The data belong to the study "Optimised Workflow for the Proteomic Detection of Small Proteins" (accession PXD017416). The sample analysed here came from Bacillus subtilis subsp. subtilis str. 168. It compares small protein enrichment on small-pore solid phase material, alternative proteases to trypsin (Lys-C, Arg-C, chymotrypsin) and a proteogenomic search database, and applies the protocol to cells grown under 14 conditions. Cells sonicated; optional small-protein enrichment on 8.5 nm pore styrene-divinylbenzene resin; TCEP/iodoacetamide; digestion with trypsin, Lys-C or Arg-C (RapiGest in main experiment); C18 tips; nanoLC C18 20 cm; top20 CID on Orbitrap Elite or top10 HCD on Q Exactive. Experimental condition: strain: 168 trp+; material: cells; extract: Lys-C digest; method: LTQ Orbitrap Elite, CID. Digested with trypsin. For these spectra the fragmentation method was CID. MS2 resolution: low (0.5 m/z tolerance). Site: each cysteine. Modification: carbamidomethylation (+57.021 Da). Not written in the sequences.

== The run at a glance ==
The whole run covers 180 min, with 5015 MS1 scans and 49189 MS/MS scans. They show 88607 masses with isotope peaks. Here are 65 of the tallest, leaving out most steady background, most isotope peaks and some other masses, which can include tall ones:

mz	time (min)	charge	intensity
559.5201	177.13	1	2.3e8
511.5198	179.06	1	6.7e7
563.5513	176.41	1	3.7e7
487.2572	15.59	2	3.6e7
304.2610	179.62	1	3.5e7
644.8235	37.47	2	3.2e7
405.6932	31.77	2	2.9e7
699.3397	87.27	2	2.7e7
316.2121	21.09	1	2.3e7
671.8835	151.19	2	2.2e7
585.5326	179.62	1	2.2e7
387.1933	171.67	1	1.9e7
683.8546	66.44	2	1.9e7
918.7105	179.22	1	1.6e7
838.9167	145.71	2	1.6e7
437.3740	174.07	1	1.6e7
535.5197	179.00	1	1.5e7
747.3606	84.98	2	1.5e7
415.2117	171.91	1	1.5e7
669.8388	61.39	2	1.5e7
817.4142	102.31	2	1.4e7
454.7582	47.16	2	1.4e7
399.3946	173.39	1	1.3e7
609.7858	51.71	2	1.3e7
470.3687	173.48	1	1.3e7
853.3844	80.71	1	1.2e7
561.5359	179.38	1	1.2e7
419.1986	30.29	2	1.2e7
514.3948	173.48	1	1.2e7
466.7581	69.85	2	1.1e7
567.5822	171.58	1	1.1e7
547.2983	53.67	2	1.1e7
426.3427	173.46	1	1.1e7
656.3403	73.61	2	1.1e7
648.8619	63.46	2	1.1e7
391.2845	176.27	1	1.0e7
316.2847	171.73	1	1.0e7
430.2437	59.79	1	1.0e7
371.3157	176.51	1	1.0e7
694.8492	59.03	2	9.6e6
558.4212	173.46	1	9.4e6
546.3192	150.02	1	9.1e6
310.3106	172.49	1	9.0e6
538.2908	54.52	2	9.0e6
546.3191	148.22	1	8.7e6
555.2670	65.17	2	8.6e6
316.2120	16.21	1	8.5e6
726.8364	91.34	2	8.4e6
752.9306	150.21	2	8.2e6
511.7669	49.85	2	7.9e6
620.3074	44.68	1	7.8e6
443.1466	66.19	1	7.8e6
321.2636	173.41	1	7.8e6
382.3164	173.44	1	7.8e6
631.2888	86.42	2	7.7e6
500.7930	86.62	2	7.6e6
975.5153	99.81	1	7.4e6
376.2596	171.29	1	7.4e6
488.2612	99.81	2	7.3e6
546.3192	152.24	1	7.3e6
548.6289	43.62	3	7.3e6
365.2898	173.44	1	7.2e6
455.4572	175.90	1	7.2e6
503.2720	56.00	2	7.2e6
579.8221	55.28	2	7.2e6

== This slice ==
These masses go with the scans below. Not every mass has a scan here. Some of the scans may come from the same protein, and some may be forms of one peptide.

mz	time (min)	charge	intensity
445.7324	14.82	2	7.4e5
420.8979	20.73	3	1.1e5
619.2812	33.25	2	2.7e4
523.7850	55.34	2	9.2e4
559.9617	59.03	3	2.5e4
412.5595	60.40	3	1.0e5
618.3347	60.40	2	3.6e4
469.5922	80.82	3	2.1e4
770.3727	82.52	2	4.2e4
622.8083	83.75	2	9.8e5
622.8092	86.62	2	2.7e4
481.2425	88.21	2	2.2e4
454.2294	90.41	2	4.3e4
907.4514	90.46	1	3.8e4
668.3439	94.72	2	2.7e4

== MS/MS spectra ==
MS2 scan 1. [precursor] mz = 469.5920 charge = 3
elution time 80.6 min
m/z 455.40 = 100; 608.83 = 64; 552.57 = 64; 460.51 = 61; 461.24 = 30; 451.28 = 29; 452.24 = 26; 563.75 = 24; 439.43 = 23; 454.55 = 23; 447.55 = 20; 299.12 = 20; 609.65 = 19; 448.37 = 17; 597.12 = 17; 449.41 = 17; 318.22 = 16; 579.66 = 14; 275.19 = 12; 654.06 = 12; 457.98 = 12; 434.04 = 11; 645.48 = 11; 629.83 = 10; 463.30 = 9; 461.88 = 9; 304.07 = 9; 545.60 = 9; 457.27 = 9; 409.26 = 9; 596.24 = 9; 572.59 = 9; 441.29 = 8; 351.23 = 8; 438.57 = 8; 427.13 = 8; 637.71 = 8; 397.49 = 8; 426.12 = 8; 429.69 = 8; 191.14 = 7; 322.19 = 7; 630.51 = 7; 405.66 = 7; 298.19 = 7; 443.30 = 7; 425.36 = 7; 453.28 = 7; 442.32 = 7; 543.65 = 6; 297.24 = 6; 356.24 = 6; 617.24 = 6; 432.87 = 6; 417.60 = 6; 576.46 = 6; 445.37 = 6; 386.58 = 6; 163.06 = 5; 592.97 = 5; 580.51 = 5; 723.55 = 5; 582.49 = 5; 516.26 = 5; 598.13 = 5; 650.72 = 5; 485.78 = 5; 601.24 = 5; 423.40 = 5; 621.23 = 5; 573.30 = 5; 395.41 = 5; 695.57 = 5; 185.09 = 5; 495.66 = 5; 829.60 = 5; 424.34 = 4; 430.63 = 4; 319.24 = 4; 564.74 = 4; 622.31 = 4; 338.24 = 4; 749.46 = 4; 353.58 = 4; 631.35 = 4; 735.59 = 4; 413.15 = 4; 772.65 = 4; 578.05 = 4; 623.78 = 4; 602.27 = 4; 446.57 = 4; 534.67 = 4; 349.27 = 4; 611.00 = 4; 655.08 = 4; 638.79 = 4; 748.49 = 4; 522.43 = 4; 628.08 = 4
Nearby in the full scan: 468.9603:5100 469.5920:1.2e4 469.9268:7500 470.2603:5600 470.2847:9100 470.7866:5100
What each peak is: 275.19 [y2 +KK], 552.57 [y9^2], 608.83 [y10^2 +I], 191.14 [b1 +(+43.01)-F], 304.07 [b2 +I], 573.30 [b4 +IR]
Suggested sequence: (+43.01)-FIIRVEDTDKK
Assignment confidence: likely

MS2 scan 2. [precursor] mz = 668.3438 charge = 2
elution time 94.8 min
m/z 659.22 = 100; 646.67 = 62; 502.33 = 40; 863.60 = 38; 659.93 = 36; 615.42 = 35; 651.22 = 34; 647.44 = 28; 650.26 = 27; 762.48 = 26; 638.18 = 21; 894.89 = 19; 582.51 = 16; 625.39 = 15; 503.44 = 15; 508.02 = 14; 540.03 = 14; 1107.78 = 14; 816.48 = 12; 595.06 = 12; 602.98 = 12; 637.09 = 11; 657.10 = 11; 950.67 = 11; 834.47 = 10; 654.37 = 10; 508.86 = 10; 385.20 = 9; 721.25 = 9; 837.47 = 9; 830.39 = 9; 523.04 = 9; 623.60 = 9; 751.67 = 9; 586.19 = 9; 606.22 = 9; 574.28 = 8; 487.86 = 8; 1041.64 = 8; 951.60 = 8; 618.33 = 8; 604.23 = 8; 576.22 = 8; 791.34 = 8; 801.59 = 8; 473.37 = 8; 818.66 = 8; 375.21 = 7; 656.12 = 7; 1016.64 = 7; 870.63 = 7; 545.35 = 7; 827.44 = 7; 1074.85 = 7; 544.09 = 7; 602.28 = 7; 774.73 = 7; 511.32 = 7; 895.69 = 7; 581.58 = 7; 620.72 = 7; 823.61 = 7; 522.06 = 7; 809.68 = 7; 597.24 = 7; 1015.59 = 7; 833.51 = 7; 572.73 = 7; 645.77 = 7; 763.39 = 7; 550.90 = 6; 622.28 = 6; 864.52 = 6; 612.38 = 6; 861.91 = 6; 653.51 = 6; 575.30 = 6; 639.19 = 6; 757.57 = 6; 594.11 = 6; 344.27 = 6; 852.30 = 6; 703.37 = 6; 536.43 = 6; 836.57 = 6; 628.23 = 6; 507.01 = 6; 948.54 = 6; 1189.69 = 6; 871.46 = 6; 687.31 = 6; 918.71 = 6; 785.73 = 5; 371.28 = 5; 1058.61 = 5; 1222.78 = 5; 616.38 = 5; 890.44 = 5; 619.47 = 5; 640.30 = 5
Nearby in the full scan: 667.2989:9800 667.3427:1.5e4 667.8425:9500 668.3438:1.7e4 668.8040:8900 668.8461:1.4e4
What each peak is: 502.33 [y4], 615.42 [y5 +I], 762.48 [y6 +F], 863.60 [y7 +T], 344.27 [b3 +LDD], 473.37 [b4 +E], 574.28 [b5 +T], 721.25 [b6 +F], 834.47 [b7 +I], 948.54 [b8 +N], 1189.69 [b10 +QL], 371.28 [y3-NH3], 703.37 [b6-H2O], 816.48 [b7-H2O], 1058.61 [b9-H2O], 659.22 [prec-H2O^2], 503.44 [y4 M+1], 616.38 [y5 M+1], 763.39 [y6 M+1], 864.52 [y7 M+1]
Suggested sequence: LDDETFINQLK
Assignment confidence: near certain

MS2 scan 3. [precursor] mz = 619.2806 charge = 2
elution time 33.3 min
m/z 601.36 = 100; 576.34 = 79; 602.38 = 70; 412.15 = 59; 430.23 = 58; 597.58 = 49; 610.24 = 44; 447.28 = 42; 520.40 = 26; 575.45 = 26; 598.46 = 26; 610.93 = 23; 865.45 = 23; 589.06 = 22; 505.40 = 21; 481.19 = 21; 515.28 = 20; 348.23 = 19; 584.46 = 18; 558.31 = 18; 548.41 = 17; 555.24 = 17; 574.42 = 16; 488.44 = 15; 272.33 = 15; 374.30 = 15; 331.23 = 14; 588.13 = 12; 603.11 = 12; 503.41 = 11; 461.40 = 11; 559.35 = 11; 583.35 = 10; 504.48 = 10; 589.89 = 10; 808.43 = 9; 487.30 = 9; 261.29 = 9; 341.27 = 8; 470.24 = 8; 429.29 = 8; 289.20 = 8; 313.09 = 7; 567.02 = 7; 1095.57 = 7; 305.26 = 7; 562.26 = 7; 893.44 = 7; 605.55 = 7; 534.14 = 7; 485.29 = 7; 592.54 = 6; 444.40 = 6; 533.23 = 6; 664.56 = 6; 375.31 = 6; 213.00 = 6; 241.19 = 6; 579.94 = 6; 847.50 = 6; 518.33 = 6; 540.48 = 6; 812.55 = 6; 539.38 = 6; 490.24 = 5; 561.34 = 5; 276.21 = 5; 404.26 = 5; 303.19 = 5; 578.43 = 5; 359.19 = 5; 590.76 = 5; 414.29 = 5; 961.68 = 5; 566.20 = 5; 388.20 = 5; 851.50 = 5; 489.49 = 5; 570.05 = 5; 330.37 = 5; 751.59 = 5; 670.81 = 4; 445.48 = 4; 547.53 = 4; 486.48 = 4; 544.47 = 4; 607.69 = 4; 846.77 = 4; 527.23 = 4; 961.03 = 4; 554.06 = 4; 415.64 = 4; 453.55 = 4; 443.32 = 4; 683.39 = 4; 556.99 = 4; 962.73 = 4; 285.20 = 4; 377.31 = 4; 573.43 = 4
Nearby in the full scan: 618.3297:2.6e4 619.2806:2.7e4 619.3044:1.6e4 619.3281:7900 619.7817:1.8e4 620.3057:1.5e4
What each peak is: 276.21 [y2 +EK], 490.24 [y4 +DV], 808.43 [y8], 865.45 [y9 +G], 1095.57 [y11 +TE], 548.41 [y11^2], 430.23 [b4], 487.30 [b5 +G], 574.42 [b6 +S], 847.50 [y9-H2O], 412.15 [b4-H2O], 610.24 [prec-H2O^2]
Suggested sequence: (+43.01)-VTEGGSSSDVEK
Assignment confidence: very likely

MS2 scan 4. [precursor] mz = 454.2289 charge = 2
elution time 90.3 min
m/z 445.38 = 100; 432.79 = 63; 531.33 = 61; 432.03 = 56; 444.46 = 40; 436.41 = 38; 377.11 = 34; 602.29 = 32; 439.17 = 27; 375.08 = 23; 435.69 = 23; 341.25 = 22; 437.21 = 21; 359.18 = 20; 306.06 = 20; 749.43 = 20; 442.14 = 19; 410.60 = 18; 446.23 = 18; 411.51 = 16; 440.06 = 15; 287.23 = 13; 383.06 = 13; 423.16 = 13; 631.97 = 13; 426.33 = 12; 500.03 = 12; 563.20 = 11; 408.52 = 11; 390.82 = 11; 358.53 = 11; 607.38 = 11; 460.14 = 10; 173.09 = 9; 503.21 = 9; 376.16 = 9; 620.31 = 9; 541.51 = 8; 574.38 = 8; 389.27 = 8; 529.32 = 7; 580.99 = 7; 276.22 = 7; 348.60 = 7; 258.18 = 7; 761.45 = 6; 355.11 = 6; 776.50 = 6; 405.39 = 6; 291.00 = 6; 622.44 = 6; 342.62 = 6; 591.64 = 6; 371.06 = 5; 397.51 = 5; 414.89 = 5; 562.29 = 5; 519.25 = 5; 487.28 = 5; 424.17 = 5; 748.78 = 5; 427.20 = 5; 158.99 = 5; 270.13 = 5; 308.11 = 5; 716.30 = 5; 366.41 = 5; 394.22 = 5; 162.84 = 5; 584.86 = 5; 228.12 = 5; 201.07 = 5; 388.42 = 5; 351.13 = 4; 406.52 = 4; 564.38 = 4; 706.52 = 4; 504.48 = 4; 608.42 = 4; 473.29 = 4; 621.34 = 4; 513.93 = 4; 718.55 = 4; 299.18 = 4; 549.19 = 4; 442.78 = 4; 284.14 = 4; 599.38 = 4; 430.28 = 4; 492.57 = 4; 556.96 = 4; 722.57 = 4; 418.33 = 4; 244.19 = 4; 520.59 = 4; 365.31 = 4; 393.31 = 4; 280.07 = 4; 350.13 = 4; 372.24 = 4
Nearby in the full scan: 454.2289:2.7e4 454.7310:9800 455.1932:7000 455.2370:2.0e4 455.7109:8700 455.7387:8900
What each peak is: 389.27 [y3 +LEK], 460.14 [y4 +A], 531.33 [y5 +A], 602.29 [y6 +A], 749.43 [y7 +F], 158.99 [b1 +(+43.01)-D], 306.06 [b2 +F], 377.11 [b3 +A], 519.25 [b5 +AA], 359.18 [b3-H2O], 445.38 [prec-H2O^2]
Suggested sequence: (+43.01)-DFAAALEK
Assignment confidence: very likely

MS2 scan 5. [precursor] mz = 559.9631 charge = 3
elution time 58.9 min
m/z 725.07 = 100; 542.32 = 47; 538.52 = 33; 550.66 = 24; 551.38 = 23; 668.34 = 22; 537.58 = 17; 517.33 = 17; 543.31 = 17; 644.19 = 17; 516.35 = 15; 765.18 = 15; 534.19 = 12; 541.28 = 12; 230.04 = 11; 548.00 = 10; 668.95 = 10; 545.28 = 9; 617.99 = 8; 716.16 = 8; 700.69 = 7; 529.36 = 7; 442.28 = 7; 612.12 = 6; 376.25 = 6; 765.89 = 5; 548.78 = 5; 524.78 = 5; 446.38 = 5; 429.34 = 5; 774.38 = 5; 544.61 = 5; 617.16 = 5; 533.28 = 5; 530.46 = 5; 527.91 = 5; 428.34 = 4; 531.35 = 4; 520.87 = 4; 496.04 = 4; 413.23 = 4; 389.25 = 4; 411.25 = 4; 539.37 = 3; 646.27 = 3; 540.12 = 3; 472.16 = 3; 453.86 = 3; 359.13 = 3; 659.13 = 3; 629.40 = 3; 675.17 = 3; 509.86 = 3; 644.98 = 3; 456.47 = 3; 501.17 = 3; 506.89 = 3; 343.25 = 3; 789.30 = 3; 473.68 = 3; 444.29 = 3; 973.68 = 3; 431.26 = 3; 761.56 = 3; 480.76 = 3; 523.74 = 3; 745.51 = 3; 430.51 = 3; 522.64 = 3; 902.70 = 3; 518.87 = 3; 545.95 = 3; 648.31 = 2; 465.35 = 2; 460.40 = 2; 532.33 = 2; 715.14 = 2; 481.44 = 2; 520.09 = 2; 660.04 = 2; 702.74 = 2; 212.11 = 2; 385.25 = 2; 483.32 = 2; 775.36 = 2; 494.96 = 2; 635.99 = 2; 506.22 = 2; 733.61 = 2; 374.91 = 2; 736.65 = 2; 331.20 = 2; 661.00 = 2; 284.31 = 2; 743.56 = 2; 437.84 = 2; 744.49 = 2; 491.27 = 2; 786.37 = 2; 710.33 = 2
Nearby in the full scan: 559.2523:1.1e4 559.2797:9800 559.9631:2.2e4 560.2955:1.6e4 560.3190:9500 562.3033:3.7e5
What each peak is: 668.34 [y11^2], 725.07 [y12^2 +I], 230.04 [b2 +TQ], 343.25 [b3 +I], 534.19 [b9^2], 545.28 [y9-H2O^2]
Suggested sequence: TQILDAYNFRHATK
Assignment confidence: very likely

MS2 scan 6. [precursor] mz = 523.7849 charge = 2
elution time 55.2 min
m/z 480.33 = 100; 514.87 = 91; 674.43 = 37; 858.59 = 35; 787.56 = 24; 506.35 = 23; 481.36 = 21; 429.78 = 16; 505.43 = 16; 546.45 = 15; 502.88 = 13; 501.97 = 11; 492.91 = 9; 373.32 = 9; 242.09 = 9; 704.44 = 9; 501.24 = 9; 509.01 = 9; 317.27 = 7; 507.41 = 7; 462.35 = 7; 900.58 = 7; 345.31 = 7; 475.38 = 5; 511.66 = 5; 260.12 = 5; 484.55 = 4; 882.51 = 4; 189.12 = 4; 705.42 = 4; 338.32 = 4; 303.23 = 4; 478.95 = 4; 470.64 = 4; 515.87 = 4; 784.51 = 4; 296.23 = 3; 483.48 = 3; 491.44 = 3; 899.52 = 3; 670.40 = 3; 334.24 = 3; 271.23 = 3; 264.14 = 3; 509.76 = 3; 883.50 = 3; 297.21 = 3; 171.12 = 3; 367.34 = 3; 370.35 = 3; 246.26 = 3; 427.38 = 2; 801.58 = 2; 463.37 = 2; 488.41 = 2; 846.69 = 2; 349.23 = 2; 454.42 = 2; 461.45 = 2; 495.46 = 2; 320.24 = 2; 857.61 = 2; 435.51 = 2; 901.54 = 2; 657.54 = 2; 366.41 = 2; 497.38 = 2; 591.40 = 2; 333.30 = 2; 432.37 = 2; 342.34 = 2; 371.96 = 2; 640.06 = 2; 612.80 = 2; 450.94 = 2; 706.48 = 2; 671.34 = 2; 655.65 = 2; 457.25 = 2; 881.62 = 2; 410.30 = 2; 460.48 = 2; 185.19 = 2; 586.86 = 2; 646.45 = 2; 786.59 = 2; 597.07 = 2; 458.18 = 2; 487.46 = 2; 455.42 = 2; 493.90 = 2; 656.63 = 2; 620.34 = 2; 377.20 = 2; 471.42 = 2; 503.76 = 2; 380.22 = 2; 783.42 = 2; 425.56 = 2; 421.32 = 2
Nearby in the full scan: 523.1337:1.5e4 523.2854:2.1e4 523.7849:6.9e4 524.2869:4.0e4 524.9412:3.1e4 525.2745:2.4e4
What each peak is: 246.26 [y2 +VK], 546.45 [y4 +NW], 674.43 [y5 +Q], 787.56 [y6 +I], 858.59 [y7 +A], 429.78 [y7^2], 480.33 [y8^2 +T], 189.12 [b2 +ST], 373.32 [b4 +AI], 501.24 [b5 +Q], 801.58 [b7 +NW], 900.58 [b8 +V], 171.12 [b2-H2O], 242.09 [b3-H2O], 784.51 [b7-NH3], 882.51 [b8-H2O], 345.31 [a4], 514.87 [prec-H2O^2], 901.54 [b8 M+1]
Suggested sequence: STAIQNWVK
Assignment confidence: near certain

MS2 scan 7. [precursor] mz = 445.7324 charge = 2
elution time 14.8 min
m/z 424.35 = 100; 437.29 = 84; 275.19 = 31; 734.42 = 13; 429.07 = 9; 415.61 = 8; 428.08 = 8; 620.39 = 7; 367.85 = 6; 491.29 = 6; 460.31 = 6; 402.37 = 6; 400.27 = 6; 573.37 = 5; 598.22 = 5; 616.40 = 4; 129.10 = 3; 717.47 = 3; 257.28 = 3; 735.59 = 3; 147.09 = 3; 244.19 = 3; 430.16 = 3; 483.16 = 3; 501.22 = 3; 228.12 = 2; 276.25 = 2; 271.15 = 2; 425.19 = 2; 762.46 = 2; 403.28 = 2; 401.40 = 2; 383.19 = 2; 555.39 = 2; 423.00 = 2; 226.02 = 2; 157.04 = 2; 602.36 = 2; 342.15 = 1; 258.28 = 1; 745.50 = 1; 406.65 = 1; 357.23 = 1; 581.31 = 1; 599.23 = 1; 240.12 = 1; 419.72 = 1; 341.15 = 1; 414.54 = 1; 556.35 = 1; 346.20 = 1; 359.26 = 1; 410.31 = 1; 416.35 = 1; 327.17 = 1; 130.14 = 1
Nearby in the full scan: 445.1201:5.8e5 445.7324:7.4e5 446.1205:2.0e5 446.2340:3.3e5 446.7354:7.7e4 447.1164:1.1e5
What each peak is: 147.09 [y1 +K], 275.19 [y2 +K], 491.29 [y4 +TD], 620.39 [y5 +E], 734.42 [y6 +N], 367.85 [y6^2], 271.15 [b2 +(+43.01)-LN], 400.27 [b3 +E], 501.22 [b4 +T], 616.40 [b5 +D], 257.28 [y2-H2O], 483.16 [b4-H2O], 598.22 [b5-H2O], 401.40 [b3 M+1], 735.59 [y6 M+1]
Suggested sequence: (+43.01)-LNETDKK
Assignment confidence: very likely

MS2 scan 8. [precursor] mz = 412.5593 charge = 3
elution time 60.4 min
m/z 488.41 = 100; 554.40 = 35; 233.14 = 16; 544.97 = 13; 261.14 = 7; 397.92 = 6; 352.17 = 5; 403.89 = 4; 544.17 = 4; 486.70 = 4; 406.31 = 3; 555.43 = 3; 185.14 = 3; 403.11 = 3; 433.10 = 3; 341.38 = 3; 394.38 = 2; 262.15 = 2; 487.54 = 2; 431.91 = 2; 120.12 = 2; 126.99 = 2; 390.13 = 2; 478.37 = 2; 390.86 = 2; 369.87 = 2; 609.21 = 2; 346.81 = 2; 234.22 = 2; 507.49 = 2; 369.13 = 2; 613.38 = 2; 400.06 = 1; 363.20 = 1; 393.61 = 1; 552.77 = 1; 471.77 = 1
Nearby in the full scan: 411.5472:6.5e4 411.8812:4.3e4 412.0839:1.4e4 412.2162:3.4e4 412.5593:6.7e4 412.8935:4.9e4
What each peak is: 488.41 [y8^2], 544.97 [y9^2 +I], 261.14 [b2 +FI], 233.14 [a2]
Suggested sequence: FIIRVEDTDK
Assignment confidence: near certain

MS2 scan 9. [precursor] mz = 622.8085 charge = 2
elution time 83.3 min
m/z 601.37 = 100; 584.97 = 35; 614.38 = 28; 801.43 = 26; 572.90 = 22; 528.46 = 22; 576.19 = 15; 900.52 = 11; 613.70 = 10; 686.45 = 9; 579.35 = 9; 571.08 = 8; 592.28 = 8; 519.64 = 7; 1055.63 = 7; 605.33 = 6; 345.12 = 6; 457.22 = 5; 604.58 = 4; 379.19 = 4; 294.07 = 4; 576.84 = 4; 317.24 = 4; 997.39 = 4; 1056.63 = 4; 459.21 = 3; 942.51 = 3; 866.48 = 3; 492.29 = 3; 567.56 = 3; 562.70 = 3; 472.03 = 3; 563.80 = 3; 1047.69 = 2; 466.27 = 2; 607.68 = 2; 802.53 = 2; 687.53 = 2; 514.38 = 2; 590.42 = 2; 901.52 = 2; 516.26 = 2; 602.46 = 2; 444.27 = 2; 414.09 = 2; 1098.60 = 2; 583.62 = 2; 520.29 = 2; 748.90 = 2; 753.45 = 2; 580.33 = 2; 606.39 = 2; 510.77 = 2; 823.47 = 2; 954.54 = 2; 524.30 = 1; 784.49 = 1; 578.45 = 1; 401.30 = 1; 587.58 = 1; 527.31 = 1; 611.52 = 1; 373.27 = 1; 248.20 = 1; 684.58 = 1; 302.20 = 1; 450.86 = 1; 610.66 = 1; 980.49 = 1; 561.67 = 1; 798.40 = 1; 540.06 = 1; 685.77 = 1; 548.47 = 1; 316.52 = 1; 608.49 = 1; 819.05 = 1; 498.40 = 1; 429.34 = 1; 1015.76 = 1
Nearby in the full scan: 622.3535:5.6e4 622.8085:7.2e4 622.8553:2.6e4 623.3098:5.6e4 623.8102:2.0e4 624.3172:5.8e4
What each peak is: 379.19 [y3 +MTK], 492.29 [y4 +L], 686.45 [y6 +GH], 801.43 [y7 +D], 900.52 [y8 +V], 572.90 [y10^2 +PF], 345.12 [b3 +(+43.01)-GPF], 444.27 [b4 +V], 866.48 [b8], 997.39 [b9 +M], 317.24 [a3], 613.70 [prec-H2O^2], 687.53 [y6 M+1], 802.53 [y7 M+1], 901.52 [y8 M+1]
Suggested sequence: (+43.01)-GPFVDGHLMTK
Assignment confidence: very likely

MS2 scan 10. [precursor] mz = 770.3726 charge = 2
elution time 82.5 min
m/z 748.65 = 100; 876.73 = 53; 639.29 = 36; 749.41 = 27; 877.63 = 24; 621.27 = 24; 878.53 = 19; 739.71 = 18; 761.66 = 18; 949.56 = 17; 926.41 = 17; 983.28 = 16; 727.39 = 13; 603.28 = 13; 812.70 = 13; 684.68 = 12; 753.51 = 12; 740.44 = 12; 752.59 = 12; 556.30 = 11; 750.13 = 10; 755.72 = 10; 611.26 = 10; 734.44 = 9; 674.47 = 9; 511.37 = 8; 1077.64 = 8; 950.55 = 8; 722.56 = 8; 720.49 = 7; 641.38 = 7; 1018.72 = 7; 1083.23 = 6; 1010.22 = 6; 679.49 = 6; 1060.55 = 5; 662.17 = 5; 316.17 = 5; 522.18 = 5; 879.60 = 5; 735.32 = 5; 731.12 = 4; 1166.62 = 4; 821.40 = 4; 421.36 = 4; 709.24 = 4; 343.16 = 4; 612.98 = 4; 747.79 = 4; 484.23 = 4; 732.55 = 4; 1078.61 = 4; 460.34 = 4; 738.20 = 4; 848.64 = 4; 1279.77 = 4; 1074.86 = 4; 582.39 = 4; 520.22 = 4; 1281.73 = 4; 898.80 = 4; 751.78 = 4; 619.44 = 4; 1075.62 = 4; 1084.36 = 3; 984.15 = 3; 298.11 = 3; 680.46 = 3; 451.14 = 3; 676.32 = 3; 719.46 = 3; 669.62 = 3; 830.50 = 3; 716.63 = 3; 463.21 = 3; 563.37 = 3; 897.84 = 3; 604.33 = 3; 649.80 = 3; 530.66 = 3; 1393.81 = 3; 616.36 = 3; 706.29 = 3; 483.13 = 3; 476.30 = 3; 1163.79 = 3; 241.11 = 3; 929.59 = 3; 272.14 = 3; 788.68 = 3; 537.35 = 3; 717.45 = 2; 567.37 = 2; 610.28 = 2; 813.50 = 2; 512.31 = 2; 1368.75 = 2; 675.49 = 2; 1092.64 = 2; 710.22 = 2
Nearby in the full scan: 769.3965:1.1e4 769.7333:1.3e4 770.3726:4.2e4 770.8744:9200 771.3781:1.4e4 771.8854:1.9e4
What each peak is: 511.37 [y4], 674.47 [y5 +Y], 821.40 [y6 +F], 949.56 [y8 +AG], 1077.64 [y9 +Q], 1281.73 [y11 +GF], 1368.75 [y12 +S], 316.17 [b4], 463.21 [b5 +F], 719.46 [b8 +QAG], 1166.62 [b11 +FYH], 1279.77 [b12 +L], 1393.81 [b13 +N], 1060.55 [y9-NH3], 241.11 [b3-H2O], 298.11 [b4-H2O], 563.37 [a6], 761.66 [prec-H2O^2], 512.31 [y4 M+1], 675.49 [y5 M+1], 950.55 [y8 M+1], 1078.61 [y9 M+1]
Suggested sequence: (+43.01)-GASGFQAGFYHLNK
Assignment confidence: very likely

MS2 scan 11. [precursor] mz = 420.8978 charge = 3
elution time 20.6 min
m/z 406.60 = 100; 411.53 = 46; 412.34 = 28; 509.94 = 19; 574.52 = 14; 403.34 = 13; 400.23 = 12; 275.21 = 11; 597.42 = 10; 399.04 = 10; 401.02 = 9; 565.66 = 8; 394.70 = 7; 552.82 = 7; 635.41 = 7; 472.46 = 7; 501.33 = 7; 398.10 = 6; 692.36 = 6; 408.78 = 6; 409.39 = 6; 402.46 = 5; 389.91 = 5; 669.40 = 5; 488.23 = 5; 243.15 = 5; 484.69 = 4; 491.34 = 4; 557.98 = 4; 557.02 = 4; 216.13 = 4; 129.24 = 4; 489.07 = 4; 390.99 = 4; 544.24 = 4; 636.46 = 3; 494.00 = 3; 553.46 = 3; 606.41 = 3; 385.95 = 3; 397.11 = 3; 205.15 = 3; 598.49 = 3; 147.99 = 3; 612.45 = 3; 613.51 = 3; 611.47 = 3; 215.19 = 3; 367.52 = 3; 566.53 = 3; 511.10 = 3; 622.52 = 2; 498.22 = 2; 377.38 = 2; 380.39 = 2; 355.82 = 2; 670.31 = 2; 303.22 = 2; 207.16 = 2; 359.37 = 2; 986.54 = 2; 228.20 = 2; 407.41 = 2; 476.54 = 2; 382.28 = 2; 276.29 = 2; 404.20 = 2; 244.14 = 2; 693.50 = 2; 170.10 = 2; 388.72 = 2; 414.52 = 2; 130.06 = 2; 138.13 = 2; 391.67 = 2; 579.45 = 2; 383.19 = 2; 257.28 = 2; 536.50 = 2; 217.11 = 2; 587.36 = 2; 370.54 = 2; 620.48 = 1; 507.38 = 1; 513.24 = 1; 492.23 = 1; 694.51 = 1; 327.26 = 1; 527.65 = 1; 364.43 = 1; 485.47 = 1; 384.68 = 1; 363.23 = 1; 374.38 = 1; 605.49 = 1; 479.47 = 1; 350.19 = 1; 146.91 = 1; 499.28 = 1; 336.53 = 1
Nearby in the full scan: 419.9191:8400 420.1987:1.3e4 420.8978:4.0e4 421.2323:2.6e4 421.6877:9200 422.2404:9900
Against scan 7, the neutral mass is about 370.22 Da heavier. The peaks in common include that scan's y2 and y4. Shifted by that mass, divided by the ion's charge: that scan's b5 to 986.54 (b8 here), y6^2 to 552.82 (y9^2 here).
What each peak is: 275.21 [y2 +KK], 491.34 [y4 +TD], 488.23 [y8^2], 552.82 [y9^2 +E], 986.54 [b8], 557.98 [b9^2 +K], 492.23 [y4 M+1]
Suggested sequence: (+43.01)-IEKLNETDKK
Assignment confidence: toss-up
Close rivals: IEK(+43.01)LNETDKK (long shot)
The site of the modification is ambiguous.

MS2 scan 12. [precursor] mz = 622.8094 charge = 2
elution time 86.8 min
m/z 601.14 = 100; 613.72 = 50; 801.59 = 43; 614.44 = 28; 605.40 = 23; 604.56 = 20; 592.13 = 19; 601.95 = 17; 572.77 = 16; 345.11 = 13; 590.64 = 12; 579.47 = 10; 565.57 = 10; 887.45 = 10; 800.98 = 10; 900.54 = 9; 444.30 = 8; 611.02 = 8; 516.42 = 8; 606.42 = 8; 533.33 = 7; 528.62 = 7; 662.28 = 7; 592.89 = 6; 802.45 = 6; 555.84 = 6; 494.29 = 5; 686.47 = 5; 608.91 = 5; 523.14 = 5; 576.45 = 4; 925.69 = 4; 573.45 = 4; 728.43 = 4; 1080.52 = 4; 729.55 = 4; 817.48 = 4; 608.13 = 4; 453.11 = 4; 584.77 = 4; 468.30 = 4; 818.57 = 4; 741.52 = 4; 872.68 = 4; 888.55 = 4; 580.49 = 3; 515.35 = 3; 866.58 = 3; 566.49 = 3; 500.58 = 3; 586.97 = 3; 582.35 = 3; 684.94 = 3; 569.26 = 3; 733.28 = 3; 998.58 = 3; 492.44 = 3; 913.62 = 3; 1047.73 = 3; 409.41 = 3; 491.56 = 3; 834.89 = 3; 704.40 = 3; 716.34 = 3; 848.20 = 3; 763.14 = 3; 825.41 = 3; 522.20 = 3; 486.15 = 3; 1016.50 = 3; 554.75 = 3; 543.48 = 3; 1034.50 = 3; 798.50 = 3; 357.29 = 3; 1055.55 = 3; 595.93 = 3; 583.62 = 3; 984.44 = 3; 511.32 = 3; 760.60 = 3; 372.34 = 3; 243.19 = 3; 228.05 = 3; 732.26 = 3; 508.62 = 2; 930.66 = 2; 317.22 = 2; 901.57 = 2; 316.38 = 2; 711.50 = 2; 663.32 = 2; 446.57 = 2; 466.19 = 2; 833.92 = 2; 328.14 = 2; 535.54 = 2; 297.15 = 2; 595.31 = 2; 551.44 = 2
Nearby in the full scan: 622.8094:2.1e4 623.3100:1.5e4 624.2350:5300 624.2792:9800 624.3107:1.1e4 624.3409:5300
Same precursor as scan 9, but 3 min later. Shared peaks include scan 9's b3, b4, b8, y4, y6, y7, y8 and y10^2.
What each peak is: 492.44 [y4], 686.47 [y6 +GH], 801.59 [y7 +D], 900.54 [y8 +V], 572.77 [y10^2 +PF], 345.11 [b3 +(+43.01)-GPF], 444.30 [b4 +V], 866.58 [b8], 1080.52 [b10-H2O], 317.22 [a3], 613.72 [prec-H2O^2], 802.45 [y7 M+1], 901.57 [y8 M+1]
Suggested sequence: (+43.01)-GPFVDGHLMTK
Assignment confidence: very likely

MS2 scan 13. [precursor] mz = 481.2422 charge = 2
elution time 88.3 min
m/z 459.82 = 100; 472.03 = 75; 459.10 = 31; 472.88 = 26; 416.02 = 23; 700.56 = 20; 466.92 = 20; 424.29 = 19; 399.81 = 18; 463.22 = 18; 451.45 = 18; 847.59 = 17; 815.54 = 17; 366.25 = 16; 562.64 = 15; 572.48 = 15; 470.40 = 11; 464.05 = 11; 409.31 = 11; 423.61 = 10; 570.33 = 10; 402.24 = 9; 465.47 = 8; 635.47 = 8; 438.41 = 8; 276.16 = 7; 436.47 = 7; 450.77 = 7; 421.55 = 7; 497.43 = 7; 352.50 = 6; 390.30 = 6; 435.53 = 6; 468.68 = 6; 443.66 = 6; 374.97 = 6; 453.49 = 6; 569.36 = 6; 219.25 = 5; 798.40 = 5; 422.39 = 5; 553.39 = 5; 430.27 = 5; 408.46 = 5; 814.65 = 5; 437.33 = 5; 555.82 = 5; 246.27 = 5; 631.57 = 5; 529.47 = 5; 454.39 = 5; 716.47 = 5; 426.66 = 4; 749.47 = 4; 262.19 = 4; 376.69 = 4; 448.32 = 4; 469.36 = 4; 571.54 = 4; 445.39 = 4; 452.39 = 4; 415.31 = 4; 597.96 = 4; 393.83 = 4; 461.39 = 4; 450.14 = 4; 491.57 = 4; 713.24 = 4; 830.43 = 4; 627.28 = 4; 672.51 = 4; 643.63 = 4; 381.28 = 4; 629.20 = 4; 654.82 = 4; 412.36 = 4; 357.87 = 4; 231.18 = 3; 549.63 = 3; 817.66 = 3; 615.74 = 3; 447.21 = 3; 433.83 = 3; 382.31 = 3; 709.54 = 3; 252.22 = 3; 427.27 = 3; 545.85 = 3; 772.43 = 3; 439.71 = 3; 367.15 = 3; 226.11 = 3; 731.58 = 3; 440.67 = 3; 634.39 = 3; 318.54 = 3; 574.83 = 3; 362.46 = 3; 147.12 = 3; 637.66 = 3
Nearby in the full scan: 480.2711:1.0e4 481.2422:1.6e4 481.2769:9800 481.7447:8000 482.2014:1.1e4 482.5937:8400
What each peak is: 246.27 [y2 +VK], 409.31 [y3 +Y], 572.48 [y4 +Y], 700.56 [y5 +Q], 847.59 [y6 +F], 424.29 [y6^2], 262.19 [b2 +(+43.01)-AF], 390.30 [b3 +Q], 553.39 [b4 +Y], 716.47 [b5 +Y], 815.54 [b6 +V], 472.03 [prec-H2O^2]
Suggested sequence: (+43.01)-AFQYYVK
Assignment confidence: very likely

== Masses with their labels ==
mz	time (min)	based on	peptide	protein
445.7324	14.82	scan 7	(+43.01)-LNETDKK	rpsS
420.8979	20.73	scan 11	(+43.01)-IEKLNETDKK (site uncertain)	rpsS
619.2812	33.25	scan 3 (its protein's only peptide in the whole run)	(+43.01)-VTEGGSSSDVEK	yrrS (rests on one peptide)
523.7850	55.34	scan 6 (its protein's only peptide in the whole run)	STAIQNWVK	ykrK (rests on one peptide)
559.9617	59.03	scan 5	TQILDAYNFRHATK	yfkO
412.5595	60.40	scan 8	FIIRVEDTDK	gltX
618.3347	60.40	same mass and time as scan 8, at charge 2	FIIRVEDTDK	gltX
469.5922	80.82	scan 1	(+43.01)-FIIRVEDTDKK (uncertain)	gltX, if the peptide is right
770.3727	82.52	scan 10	(+43.01)-GASGFQAGFYHLNK	mltG
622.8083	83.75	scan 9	(+43.01)-GPFVDGHLMTK	rpsS
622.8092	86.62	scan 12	(+43.01)-GPFVDGHLMTK	rpsS
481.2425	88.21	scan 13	(+43.01)-AFQYYVK	mltG
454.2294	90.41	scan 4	(+43.01)-DFAAALEK	cheR
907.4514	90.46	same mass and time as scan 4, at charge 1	(+43.01)-DFAAALEK	cheR
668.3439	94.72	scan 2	LDDETFINQLK	mltG

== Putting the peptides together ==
- Scans 2, 10 and 13: 3 peptides of Endolytic murein transglycosylase (mltG, O34758). These scans cover residues 78-84, 87-100 and 152-162 of its 360 residues.
- Scans 7, 9, 11 and 12: 3 peptides of Small ribosomal subunit protein uS19 (rpsS, P21476). These scans cover residues 8-28 of its 92 residues.